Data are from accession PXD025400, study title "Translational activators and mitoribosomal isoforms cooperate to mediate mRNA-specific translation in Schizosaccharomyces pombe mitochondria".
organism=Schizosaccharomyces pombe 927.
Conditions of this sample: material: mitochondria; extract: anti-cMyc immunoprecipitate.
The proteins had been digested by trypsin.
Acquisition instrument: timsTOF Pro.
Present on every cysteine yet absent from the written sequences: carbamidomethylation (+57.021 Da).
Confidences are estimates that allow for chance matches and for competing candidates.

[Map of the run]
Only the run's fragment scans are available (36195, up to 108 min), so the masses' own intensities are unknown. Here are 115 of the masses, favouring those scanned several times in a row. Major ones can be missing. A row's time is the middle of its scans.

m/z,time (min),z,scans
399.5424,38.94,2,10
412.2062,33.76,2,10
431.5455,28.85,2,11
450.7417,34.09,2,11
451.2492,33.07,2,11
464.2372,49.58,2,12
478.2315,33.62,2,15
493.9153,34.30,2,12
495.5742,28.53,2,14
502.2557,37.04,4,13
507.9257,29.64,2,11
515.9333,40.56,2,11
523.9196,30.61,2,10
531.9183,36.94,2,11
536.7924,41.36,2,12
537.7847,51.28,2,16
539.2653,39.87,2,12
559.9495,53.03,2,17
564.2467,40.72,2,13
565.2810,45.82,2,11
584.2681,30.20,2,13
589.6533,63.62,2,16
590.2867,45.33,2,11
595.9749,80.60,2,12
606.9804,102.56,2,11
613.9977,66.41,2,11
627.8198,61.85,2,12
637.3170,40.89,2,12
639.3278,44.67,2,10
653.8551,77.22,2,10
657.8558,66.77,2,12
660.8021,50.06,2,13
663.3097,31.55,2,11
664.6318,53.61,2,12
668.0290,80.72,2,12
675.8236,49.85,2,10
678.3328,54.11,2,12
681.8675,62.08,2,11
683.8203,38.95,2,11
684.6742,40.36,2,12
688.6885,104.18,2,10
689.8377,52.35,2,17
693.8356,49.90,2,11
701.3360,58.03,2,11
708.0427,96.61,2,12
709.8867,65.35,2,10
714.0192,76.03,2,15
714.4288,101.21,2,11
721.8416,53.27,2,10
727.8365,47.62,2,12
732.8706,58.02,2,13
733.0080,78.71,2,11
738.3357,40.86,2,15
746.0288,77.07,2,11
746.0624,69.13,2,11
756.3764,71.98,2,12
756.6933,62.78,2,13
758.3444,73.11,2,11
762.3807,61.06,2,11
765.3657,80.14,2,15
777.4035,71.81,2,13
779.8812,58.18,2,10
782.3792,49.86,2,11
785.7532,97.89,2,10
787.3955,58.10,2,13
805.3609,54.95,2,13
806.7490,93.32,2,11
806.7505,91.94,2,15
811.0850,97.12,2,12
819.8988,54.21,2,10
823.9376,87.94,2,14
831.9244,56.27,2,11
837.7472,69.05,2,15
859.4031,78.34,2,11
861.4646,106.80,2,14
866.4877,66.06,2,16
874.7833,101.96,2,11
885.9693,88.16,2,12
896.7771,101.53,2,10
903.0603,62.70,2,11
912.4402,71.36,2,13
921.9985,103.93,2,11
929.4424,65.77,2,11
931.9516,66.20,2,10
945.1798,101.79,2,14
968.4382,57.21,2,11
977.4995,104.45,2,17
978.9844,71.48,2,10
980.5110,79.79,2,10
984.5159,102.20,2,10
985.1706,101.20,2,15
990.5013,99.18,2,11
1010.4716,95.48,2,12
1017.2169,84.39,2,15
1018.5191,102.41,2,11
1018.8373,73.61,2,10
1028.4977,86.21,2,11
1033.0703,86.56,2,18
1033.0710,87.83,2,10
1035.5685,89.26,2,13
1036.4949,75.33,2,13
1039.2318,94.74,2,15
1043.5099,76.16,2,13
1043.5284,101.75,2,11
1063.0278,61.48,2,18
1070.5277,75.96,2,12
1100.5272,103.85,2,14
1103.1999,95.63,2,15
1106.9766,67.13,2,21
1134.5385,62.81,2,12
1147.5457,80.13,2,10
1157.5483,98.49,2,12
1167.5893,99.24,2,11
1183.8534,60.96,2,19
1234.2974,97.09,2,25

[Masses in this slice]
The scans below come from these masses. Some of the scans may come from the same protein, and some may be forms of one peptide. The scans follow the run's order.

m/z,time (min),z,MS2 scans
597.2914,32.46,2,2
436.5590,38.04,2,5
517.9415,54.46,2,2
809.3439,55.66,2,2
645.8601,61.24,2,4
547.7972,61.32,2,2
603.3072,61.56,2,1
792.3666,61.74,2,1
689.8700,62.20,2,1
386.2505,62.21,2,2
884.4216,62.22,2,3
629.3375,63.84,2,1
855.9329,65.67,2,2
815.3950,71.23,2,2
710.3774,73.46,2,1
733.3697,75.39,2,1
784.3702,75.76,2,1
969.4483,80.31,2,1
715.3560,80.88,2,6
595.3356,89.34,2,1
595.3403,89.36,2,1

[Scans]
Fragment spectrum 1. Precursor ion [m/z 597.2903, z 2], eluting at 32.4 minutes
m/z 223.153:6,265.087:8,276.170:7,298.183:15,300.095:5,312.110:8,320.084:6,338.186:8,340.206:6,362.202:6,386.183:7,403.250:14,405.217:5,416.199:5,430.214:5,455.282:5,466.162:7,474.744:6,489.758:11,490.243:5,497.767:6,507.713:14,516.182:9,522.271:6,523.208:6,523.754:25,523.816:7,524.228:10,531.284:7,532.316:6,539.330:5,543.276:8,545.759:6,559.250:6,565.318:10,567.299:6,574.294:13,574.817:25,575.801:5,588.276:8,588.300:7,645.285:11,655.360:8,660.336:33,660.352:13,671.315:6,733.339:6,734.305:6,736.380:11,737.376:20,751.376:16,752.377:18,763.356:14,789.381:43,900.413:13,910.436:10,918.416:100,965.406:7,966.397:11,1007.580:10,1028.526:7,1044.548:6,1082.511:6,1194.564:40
Ion assignments: {"531.28": "y4", "660.34": "y5", "789.38": "y6", "918.42": "y7", "523.75": "y8^2", "276.17": "b2", "405.22": "b3", "386.18": "y6-H2O^2", "900.41": "y7-H2O", "645.29": "b5-H2O", "588.30": "precursor-H2O^2"}
Best match: FKEEEENLR
Match probability: 99%
Source protein: Septin homolog spn4 (spn4, P48009)

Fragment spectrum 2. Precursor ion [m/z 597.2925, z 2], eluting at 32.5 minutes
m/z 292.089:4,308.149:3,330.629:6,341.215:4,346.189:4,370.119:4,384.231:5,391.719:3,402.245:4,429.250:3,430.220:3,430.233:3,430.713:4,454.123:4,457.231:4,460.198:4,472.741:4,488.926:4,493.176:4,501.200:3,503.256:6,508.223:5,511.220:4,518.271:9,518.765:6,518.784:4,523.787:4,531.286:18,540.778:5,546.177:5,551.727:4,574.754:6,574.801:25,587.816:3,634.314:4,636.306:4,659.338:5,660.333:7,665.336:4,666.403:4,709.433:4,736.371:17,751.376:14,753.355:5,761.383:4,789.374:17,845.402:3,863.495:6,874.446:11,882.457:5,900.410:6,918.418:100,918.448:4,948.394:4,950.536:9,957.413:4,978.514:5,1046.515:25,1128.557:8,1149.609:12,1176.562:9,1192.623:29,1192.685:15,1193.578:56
Same precursor as scan 1 and at about the same time. Shared peaks include that scan's y4, y5, y6 and y7.
Ion assignments: {"402.25": "y3", "531.29": "y4", "660.33": "y5", "789.37": "y6", "918.42": "y7", "1046.52": "y8", "900.41": "y7-H2O", "1193.58": "precursor"}
Best match: FKEEEENLR
Match probability: 99%
Source protein: Septin homolog spn4 (spn4, P48009)

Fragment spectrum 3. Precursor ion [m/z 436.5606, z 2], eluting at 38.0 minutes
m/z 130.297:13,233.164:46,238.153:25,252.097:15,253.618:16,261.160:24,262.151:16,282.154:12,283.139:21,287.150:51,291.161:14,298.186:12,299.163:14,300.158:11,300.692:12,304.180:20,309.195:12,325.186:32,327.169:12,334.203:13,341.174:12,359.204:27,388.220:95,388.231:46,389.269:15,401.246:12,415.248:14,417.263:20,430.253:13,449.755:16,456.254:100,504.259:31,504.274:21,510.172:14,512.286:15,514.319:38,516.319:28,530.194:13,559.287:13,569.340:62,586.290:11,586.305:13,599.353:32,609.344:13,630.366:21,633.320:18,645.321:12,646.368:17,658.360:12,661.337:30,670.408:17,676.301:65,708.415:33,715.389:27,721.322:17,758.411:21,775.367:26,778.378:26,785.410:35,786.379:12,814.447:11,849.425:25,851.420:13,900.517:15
Ion assignments: -
Best match: unassigned

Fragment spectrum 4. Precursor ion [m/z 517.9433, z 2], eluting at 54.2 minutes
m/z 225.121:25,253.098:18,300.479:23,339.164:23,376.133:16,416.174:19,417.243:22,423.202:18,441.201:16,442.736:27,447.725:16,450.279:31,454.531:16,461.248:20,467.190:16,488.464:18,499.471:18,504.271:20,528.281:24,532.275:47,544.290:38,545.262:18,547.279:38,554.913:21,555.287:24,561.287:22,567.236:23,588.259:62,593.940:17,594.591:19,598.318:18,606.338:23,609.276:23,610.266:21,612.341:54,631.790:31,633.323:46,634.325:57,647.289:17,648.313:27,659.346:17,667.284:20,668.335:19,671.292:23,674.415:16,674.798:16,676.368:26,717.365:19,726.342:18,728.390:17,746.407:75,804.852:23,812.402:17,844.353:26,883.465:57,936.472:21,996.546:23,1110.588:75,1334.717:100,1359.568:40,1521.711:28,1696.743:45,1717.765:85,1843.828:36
Ion assignments: -
Best match: unassigned

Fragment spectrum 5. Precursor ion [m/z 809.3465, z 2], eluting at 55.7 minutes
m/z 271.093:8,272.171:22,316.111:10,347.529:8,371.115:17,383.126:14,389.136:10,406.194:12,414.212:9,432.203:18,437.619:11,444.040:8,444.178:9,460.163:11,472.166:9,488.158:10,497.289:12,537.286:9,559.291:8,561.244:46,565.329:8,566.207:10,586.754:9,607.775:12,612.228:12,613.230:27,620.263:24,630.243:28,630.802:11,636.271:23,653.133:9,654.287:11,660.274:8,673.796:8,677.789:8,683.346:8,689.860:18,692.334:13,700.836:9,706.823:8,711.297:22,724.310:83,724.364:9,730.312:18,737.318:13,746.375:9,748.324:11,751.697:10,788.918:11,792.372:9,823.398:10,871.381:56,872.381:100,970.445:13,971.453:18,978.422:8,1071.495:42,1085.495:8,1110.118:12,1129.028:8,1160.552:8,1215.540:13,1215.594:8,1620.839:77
Ion assignments: {"272.17": "y2", "432.20": "y3", "561.24": "y4", "724.31": "y5", "871.38": "y6", "970.45": "y7", "1071.50": "y8", "1215.54": "y10", "730.31": "y12^2", "460.16": "b5", "630.24": "b7-H2O"}
Best match: SADEGSTVFYECPR
Match probability: 99%
Source protein: DNA-directed RNA polymerase I subunit RPA12 (rpa12, O94703)

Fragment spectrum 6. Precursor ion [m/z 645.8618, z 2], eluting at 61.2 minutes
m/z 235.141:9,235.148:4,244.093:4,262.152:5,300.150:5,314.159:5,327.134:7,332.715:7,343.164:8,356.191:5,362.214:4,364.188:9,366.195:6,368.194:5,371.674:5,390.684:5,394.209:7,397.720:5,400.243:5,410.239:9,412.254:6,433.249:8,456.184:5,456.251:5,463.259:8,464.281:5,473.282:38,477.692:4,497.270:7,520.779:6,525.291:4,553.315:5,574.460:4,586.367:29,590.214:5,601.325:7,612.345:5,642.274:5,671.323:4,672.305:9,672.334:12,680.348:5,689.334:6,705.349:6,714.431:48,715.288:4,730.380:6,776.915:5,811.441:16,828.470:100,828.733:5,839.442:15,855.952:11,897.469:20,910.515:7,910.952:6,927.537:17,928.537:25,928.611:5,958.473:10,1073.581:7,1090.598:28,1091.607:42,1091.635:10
Ion assignments: {"473.28": "y4", "586.37": "y5", "714.43": "y6", "828.47": "y7", "927.54": "y8", "1090.60": "y9", "364.19": "b3", "463.26": "b4", "705.35": "b6", "456.25": "y4-NH3", "811.44": "y7-NH3", "910.52": "y8-NH3", "1073.58": "y9-NH3", "356.19": "internal NQL", "412.25": "internal LGQL"}
Best match: TVYVNQLGQLR
Match probability: 99%
Source protein: Oxysterol-binding protein homolog C354.07c (SPBC354.07c, O43021)

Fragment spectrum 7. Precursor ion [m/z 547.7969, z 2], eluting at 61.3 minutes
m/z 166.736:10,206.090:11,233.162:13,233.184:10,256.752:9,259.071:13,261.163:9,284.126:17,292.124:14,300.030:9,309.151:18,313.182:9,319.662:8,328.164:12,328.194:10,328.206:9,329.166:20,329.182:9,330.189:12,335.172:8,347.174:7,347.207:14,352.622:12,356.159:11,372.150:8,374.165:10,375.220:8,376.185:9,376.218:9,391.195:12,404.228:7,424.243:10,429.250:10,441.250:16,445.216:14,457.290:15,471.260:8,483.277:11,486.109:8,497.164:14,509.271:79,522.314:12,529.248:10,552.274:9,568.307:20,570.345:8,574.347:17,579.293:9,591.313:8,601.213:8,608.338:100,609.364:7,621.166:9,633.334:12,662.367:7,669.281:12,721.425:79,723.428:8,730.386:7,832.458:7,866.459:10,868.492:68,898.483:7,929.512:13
Ion assignments: {"509.27": "y4", "608.34": "y5", "721.43": "y6", "868.49": "y7", "483.28": "y8^2", "374.17": "b3", "329.18": "y3-NH3", "591.31": "y5-NH3", "356.16": "b3-H2O", "568.31": "b5-H2O", "391.20": "internal VYQ"}
Best match: EPFLVYQAK
Match probability: 99%
Source protein: Uncharacterized membrane protein P22H7.04 (pi027, Q9C0W3)

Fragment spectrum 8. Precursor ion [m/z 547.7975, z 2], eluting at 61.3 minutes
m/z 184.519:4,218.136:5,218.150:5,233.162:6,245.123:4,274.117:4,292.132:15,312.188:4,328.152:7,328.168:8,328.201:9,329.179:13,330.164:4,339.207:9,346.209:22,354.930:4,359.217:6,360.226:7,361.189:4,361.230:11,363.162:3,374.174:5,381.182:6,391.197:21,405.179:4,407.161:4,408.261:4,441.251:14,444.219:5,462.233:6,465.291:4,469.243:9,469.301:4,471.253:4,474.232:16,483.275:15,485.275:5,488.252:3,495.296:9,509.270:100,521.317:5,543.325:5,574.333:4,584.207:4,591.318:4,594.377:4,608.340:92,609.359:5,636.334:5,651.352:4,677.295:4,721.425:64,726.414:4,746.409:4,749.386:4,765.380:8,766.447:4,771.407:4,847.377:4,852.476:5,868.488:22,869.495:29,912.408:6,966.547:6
Same precursor as scan 7 and at about the same time. Shared peaks include that scan's b3, y4, y5, y6, y7 and y8^2.
Ion assignments: {"218.15": "y2", "346.21": "y3", "509.27": "y4", "608.34": "y5", "721.43": "y6", "868.49": "y7", "483.28": "y8^2", "374.17": "b3", "749.39": "b6", "328.20": "y3-H2O", "329.18": "y3-NH3", "591.32": "y5-NH3", "469.24": "b4-H2O", "360.23": "internal FLV", "391.20": "internal VYQ", "462.23": "internal VYQA"}
Best match: EPFLVYQAK
Match probability: 99%
Source protein: Uncharacterized membrane protein P22H7.04 (pi027, Q9C0W3)

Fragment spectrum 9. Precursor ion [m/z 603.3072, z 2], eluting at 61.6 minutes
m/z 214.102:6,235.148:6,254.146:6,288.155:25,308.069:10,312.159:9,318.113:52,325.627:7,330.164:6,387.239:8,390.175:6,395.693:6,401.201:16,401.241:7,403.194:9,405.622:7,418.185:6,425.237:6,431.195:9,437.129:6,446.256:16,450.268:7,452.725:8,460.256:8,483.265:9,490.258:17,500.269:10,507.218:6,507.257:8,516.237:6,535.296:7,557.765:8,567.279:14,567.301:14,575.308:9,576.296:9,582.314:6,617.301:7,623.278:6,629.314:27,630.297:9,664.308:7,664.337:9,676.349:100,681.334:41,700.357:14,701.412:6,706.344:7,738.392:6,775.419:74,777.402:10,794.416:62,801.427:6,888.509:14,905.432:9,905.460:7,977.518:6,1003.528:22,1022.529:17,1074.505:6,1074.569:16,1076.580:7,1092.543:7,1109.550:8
Ion assignments: {"446.26": "y4", "575.31": "y5", "288.16": "y5^2", "676.35": "y6", "775.42": "y7", "888.51": "y8", "1003.53": "y9", "1074.57": "y10", "318.11": "b3", "431.20": "b4", "330.16": "y6-NH3^2", "401.20": "internal VTEA"}
Best match: MADLVTEAVEK
Match probability: 99%
Source protein: Heat shock protein 70 homolog C57A7.12 (SPAC57A7.12, P87142)

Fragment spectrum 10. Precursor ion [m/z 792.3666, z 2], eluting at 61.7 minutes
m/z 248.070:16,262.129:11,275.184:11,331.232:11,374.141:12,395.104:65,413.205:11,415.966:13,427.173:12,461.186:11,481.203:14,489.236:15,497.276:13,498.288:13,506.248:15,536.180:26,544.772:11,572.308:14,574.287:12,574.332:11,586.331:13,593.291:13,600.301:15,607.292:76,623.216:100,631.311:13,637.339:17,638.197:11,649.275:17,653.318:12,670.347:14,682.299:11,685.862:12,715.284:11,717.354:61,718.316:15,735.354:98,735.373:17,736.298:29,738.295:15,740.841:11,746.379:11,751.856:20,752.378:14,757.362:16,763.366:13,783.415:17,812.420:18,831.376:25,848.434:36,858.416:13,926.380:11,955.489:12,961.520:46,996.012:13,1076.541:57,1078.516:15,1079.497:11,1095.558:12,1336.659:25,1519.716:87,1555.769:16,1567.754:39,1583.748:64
Ion assignments: {"506.25": "y4", "607.29": "y5", "735.35": "y6", "848.43": "y7", "961.52": "y8", "1076.54": "y9", "1336.66": "y11", "248.07": "b2", "395.10": "b3", "623.22": "b5", "736.30": "b6", "718.32": "y6-NH3", "831.38": "b7-H2O", "461.19": "internal TTEE", "489.24": "internal M(ox)LDL", "536.18": "internal CM(ox)LD"}
Best match: SCM(ox)LDLIQTTEEK
Match probability: 99%
Source protein: Septin homolog spn4 (spn4, P48009)

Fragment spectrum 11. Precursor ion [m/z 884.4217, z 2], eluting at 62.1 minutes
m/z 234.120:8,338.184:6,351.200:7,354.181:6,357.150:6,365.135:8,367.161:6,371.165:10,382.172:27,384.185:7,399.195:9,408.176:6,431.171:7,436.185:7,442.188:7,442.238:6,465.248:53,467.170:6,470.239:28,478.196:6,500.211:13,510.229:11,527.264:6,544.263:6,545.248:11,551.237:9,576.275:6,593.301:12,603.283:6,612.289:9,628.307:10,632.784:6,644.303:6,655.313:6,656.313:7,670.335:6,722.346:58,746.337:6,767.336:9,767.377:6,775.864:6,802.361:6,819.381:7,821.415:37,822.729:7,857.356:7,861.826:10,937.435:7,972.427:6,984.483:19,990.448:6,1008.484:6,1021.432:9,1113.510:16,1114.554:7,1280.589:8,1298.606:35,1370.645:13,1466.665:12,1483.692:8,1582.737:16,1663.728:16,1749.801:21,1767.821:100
Ion assignments: {"351.20": "y3", "465.25": "y4", "593.30": "y5", "722.35": "y6", "821.42": "y7", "984.48": "y8", "1113.51": "y9", "1298.61": "y11", "1483.69": "y13", "1582.74": "y14", "399.20": "b4", "470.24": "b5", "527.26": "b6", "655.31": "b7", "576.28": "y5-NH3", "612.29": "y10-H2O^2", "1280.59": "y11-H2O", "1466.67": "y13-NH3", "382.17": "b4-NH3", "510.23": "b6-NH3", "767.34": "b8-NH3", "442.24": "a5", "1767.82": "precursor", "371.17": "internal NAGQ", "478.20": "internal GQEY"}
Best match: NAVNAGQEYVEQNFGK
Match probability: 99%
Source protein: Protein transport protein yif1 (hrf1, P87148)

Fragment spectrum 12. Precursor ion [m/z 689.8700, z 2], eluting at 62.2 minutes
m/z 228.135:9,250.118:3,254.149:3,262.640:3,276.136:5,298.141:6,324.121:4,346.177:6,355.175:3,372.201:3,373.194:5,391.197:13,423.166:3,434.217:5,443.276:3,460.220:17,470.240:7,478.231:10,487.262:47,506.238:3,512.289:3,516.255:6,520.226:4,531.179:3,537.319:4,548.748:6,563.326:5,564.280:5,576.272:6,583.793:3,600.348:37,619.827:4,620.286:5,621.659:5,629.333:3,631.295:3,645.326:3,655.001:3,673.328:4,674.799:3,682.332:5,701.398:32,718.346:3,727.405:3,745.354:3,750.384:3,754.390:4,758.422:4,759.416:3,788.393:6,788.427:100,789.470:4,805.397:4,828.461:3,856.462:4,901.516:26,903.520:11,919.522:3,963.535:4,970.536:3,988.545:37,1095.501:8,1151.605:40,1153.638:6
Ion assignments: {"487.26": "y4", "600.35": "y5", "701.40": "y6", "788.43": "y7", "901.52": "y8", "988.55": "y9", "1151.61": "y10", "228.14": "b2", "391.20": "b3", "478.23": "b4", "372.20": "y3-H2O", "470.24": "y4-NH3", "970.54": "y9-H2O", "460.22": "b4-H2O"}
Best match: NIYSISTLPSQR
Match probability: 99%
Source protein: Uncharacterized membrane protein P22H7.04 (pi027, Q9C0W3)

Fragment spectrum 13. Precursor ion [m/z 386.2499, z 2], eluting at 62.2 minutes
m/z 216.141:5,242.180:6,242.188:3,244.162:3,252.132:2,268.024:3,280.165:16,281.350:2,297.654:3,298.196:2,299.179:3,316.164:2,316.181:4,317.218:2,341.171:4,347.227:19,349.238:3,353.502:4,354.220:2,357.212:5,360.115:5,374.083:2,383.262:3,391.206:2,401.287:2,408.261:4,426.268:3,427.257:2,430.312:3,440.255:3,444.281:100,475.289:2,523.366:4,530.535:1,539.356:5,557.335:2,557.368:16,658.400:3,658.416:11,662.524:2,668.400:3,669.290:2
Ion assignments: {"347.23": "y3", "444.28": "y4", "557.37": "y5", "658.42": "y6", "242.19": "y2-H2O", "426.27": "y4-H2O", "427.26": "y4-NH3", "539.36": "y5-H2O"}
Best match: LTIPSLK
Match probability: 98%
Source protein: Oxysterol-binding protein homolog C354.07c (SPBC354.07c, O43021)

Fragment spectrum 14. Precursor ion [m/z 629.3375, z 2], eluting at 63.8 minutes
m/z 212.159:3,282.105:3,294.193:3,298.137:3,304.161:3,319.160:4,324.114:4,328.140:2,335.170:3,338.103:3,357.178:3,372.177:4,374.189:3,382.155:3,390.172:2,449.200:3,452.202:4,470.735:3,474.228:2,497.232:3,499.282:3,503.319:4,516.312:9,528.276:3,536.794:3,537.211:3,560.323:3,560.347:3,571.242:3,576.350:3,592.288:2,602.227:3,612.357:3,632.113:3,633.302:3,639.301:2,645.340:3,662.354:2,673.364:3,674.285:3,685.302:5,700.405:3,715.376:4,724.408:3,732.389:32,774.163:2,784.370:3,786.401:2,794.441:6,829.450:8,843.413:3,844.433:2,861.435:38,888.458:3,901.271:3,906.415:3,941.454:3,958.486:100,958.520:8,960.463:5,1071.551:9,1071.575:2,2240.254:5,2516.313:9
Ion assignments: {"516.31": "y4", "732.39": "y6", "861.44": "y7", "958.49": "y8", "1071.58": "y9", "499.28": "y4-NH3", "715.38": "y6-NH3", "843.41": "y7-H2O", "941.45": "y8-NH3", "470.74": "y8-H2O^2", "372.18": "internal ELE", "685.30": "internal PESELE"}
Best match: SVLPESELEVR
Match probability: 99%
Source protein: DNA topoisomerase 1 (top1, P07799)

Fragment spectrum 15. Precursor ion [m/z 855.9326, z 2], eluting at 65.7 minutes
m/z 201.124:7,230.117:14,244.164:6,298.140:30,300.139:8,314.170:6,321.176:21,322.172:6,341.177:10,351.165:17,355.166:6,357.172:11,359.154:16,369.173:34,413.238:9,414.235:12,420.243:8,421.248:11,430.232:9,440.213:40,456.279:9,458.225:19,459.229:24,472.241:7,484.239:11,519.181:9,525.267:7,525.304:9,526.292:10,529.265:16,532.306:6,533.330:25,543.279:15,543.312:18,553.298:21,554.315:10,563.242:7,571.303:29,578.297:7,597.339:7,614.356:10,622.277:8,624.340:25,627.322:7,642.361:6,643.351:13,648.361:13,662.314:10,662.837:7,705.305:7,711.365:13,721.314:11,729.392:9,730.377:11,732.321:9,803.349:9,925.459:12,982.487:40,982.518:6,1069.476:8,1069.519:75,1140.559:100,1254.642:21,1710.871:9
Ion assignments: {"321.18": "y3", "420.24": "y4", "533.33": "y5", "648.36": "y6", "925.46": "y8", "982.49": "y9", "1069.52": "y10", "1140.56": "y11", "627.32": "y12^2", "662.84": "y13^2", "458.23": "b5", "571.30": "b6", "729.39": "b8", "298.14": "b3-H2O", "369.17": "b4-H2O", "440.21": "b5-H2O", "553.30": "b6-H2O", "624.34": "b7-H2O", "711.37": "b8-H2O", "201.12": "a2", "430.23": "a5", "543.31": "a6"}
Best match: EVSAALASGNYDIVSSK
Match probability: 99%
Source protein: Oxysterol-binding protein homolog C354.07c (SPBC354.07c, O43021)

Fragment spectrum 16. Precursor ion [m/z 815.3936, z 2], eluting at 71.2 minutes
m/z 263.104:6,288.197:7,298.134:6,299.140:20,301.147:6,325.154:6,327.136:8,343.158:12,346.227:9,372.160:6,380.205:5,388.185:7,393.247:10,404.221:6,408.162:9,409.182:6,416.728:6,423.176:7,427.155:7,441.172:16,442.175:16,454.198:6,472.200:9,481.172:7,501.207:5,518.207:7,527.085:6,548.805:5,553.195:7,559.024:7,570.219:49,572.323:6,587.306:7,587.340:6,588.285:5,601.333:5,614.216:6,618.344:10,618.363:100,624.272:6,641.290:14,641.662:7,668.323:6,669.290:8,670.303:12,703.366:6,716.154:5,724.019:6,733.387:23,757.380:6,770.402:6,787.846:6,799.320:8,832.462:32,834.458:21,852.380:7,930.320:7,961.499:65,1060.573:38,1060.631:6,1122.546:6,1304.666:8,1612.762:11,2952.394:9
Ion assignments: {"393.25": "y3", "618.36": "y5", "733.39": "y6", "832.46": "y7", "416.73": "y7^2", "961.50": "y8", "1060.57": "y9", "327.14": "b2", "441.17": "b3", "570.22": "b4", "669.29": "b5", "601.33": "y5-NH3", "553.20": "b4-NH3", "299.14": "a2", "641.29": "a5", "472.20": "internal NEVE"}
Best match: YYNEVEVDPQVFK
Match probability: 99%
Source protein: DNA topoisomerase 1 (top1, P07799)

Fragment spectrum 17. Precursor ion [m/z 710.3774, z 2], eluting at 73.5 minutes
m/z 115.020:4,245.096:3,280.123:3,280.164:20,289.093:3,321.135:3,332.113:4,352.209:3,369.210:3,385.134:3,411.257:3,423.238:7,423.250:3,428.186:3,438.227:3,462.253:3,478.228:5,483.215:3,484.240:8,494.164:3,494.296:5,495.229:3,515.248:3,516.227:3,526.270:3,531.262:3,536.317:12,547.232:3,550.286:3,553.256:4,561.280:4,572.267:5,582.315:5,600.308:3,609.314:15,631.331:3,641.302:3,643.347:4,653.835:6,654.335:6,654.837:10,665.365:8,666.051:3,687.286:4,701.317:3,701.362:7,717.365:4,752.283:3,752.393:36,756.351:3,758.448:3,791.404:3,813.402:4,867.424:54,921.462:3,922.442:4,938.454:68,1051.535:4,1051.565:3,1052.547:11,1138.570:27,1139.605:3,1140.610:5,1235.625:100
Ion assignments: {"423.24": "y3", "536.32": "y4", "665.37": "y5", "752.39": "y6", "867.42": "y7", "938.45": "y8", "1051.54": "y9", "526.27": "y9^2", "1138.57": "y10", "1235.63": "y11", "653.84": "y12^2", "369.21": "b4", "561.28": "y10-NH3^2", "609.31": "y11-H2O^2", "701.36": "precursor-H2O^2", "484.24": "internal PSLAD", "654.34": "y12^2+i"}
Best match: IAPSLADSEIFTR
Match probability: 99%
Source protein: Uncharacterized chloride channel protein C887.02 (SPBC887.02, O94287)

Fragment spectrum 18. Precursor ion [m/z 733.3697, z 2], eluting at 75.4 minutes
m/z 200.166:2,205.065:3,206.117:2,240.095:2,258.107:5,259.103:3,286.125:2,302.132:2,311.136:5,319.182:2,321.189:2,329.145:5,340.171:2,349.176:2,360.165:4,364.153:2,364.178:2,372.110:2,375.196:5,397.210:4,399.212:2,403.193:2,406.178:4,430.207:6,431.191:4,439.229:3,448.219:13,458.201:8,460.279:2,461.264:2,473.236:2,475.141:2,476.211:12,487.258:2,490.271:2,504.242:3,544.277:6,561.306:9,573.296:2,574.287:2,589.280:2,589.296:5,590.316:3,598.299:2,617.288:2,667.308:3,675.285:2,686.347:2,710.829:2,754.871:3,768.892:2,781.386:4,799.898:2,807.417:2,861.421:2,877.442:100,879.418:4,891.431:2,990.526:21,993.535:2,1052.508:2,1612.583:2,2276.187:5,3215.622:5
Ion assignments: {"375.20": "y3", "504.24": "y4", "667.31": "y5", "877.44": "y7", "439.23": "y7^2", "990.53": "y8", "258.11": "b3", "329.15": "b4", "476.21": "b5", "589.30": "b6", "686.35": "b7", "487.26": "y8-NH3^2", "240.10": "b3-H2O", "311.14": "b4-H2O", "458.20": "b5-H2O", "448.22": "a5", "561.31": "a6", "574.29": "internal PIYEA"}
Best match: EGAAFIPIYEAER
Match probability: 99%
Source protein: Heat shock protein 70 homolog C57A7.12 (SPAC57A7.12, P87142)

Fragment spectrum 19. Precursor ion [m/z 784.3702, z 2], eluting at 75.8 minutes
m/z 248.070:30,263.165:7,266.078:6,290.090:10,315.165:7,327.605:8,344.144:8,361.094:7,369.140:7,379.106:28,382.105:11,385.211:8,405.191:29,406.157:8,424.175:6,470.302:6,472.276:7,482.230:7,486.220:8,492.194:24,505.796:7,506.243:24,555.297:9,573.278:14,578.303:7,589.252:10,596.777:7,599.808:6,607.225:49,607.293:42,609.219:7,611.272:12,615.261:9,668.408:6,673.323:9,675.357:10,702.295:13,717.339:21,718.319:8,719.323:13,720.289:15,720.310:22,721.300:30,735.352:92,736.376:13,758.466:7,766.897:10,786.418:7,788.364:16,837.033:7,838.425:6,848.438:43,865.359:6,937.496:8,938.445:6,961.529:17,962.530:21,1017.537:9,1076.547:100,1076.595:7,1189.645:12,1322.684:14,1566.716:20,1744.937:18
Compared with scan 10, this peptide measures about 15.99 Da lighter. Recurring here: that scan's b2, y4, y5, y6, y7, y8 and y9. Moved by the same mass: scan 10's b3 to 379.11, b5 to 607.23, b6 to 720.31.
Ion assignments: {"405.19": "y3", "506.24": "y4", "607.29": "y5", "735.35": "y6", "848.44": "y7", "961.53": "y8", "1076.55": "y9", "1189.65": "y10", "248.07": "b2", "379.11": "b3", "492.19": "b4", "607.23": "b5", "720.31": "b6", "717.34": "y6-H2O", "718.32": "y6-NH3", "361.09": "b3-H2O", "702.30": "b6-H2O"}
Best match: SCMLDLIQTTEEK
Match probability: 99%
Source protein: Septin homolog spn4 (spn4, P48009)

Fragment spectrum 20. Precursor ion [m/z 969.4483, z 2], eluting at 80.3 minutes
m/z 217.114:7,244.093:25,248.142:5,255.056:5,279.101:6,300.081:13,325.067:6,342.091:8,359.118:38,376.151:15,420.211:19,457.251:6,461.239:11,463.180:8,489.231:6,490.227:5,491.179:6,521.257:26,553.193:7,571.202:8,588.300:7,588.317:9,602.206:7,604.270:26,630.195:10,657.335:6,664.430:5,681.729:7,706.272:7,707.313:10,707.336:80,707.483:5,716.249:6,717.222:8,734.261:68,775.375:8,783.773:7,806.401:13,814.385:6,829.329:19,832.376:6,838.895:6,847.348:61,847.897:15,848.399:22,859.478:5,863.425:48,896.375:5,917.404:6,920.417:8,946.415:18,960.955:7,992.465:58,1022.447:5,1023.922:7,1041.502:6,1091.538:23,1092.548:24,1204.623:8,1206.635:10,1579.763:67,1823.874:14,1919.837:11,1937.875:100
Ion assignments: {"420.21": "y4", "521.26": "y5", "707.34": "y6", "806.40": "y7", "863.43": "y8", "992.47": "y9", "1091.54": "y10", "1204.62": "y11", "1579.76": "y14", "847.90": "y15^2", "244.09": "b2", "359.12": "b3", "571.20": "b5", "734.26": "b6", "847.35": "b7", "946.42": "b8", "217.11": "y2-NH3", "838.90": "y15-H2O^2", "342.09": "b3-NH3", "553.19": "b5-H2O", "716.25": "b6-H2O", "829.33": "b7-H2O", "706.27": "a6", "1937.88": "precursor", "376.15": "internal PDY", "489.23": "internal PDYI", "491.18": "internal DPDY", "588.30": "internal PDYIV", "848.40": "y15^2+i", "1092.55": "y10+i"}
Best match: NEDPDYIVEGVWTGESK
Match probability: 99%
Source protein: Oxysterol-binding protein homolog C354.07c (SPBC354.07c, O43021)

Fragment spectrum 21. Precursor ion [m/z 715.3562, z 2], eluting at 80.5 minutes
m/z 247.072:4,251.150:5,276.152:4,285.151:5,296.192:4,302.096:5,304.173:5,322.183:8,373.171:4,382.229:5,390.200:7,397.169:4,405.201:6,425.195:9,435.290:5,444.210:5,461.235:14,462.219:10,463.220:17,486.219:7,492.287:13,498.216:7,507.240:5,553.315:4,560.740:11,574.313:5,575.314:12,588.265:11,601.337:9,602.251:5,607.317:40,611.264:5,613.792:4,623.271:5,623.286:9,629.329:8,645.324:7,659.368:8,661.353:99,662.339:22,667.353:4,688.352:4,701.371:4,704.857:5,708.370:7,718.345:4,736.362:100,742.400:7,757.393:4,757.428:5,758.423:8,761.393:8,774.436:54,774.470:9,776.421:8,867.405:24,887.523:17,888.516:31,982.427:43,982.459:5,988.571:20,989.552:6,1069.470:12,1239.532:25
Ion assignments: -
Best match: unidentified

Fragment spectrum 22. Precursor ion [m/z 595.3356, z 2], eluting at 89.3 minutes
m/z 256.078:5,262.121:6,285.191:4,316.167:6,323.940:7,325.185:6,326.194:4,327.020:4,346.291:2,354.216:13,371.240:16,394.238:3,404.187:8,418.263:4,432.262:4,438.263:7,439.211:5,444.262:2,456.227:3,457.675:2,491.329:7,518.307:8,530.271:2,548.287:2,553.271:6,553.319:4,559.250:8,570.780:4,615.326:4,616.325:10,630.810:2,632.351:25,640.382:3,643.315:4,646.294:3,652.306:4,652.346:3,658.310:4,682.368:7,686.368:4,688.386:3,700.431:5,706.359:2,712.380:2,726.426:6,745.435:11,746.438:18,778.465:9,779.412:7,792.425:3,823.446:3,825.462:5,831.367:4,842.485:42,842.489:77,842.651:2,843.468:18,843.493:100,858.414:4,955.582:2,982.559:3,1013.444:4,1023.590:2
Ion assignments: {"371.24": "y3", "518.31": "y4", "632.35": "y5", "745.44": "y6", "842.49": "y7", "354.22": "y3-NH3", "615.33": "y5-NH3", "825.46": "y7-NH3", "325.19": "internal PLN"}
Best match: FSIPLNFPVR
Match probability: 99%
Source protein: Uncharacterized chloride channel protein C887.02 (SPBC887.02, O94287)

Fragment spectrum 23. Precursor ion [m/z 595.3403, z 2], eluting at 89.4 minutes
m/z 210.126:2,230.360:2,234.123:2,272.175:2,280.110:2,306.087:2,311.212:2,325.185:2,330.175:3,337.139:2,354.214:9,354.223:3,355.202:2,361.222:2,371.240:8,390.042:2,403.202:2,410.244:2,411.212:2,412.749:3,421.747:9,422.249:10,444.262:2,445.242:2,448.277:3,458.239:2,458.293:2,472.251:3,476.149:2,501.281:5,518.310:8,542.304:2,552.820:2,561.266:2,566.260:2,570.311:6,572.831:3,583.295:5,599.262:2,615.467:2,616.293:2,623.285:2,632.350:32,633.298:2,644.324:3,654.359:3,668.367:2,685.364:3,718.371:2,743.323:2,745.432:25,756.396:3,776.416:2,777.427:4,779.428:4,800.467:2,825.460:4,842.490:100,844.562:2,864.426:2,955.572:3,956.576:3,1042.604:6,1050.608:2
The same precursor as scan 22 and at about the same time. Shared peaks include scan 22's y3, y4, y5, y6 and y7.
Ion assignments: {"371.24": "y3", "518.31": "y4", "632.35": "y5", "745.43": "y6", "842.49": "y7", "421.75": "y7^2", "955.57": "y8", "1042.60": "y9", "445.24": "b4", "354.21": "y3-NH3", "501.28": "y4-NH3", "825.46": "y7-NH3", "654.36": "b6-H2O", "325.19": "internal PLN", "458.24": "internal NFPV", "422.25": "y7^2+i", "956.58": "y8+i"}
Best match: FSIPLNFPVR
Match probability: 99%
Source protein: Uncharacterized chloride channel protein C887.02 (SPBC887.02, O94287)

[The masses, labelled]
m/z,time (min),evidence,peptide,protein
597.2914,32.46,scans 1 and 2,FKEEEENLR,spn4
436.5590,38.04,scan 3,unassigned,-
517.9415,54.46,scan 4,unassigned,-
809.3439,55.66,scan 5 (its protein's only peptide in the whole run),SADEGSTVFYECPR,rpa12 (rests on one peptide)
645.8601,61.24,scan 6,TVYVNQLGQLR,SPBC354.07c
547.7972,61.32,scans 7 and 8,EPFLVYQAK,pi027
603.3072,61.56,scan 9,MADLVTEAVEK,SPAC57A7.12
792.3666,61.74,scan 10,SCM(ox)LDLIQTTEEK,spn4
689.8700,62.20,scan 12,NIYSISTLPSQR,pi027
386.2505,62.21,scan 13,LTIPSLK,SPBC354.07c
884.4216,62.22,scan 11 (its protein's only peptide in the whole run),NAVNAGQEYVEQNFGK,hrf1 (rests on one peptide)
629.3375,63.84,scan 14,SVLPESELEVR,top1
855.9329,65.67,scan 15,EVSAALASGNYDIVSSK,SPBC354.07c
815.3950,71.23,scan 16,YYNEVEVDPQVFK,top1
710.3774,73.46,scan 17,IAPSLADSEIFTR,SPBC887.02
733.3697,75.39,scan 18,EGAAFIPIYEAER,SPAC57A7.12
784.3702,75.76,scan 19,SCMLDLIQTTEEK,spn4
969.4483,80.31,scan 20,NEDPDYIVEGVWTGESK,SPBC354.07c
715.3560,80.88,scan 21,unassigned,-
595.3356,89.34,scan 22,FSIPLNFPVR,SPBC887.02
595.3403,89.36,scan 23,FSIPLNFPVR,SPBC887.02

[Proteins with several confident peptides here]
- Scans 1, 2, 10 and 19: 2 peptides of Septin homolog spn4 (spn4, P48009). These scans cover residues 274-286 and 314-322 of its 380 residues.
- Scans 6, 13, 15 and 20: 4 peptides of Oxysterol-binding protein homolog C354.07c (SPBC354.07c, O43021). These scans cover residues 169-179, 249-272 and 307-323 of its 397 residues.
- Scans 7, 8 and 12: 2 peptides of Uncharacterized membrane protein P22H7.04 (pi027, Q9C0W3). These scans cover residues 86-94 and 170-181 of its 255 residues.
- Scans 9 and 18: 2 peptides of Heat shock protein 70 homolog C57A7.12 (SPAC57A7.12, P87142). These scans cover residues 337-347 and 469-481 of its 566 residues.
- Scans 14 and 16: 2 peptides of DNA topoisomerase 1 (top1, P07799). These scans cover residues 510-522 and 697-707 of its 814 residues.
- Scans 17, 22 and 23: 2 peptides of Uncharacterized chloride channel protein C887.02 (SPBC887.02, O94287). These scans cover residues 197-209 and 518-527 of its 696 residues.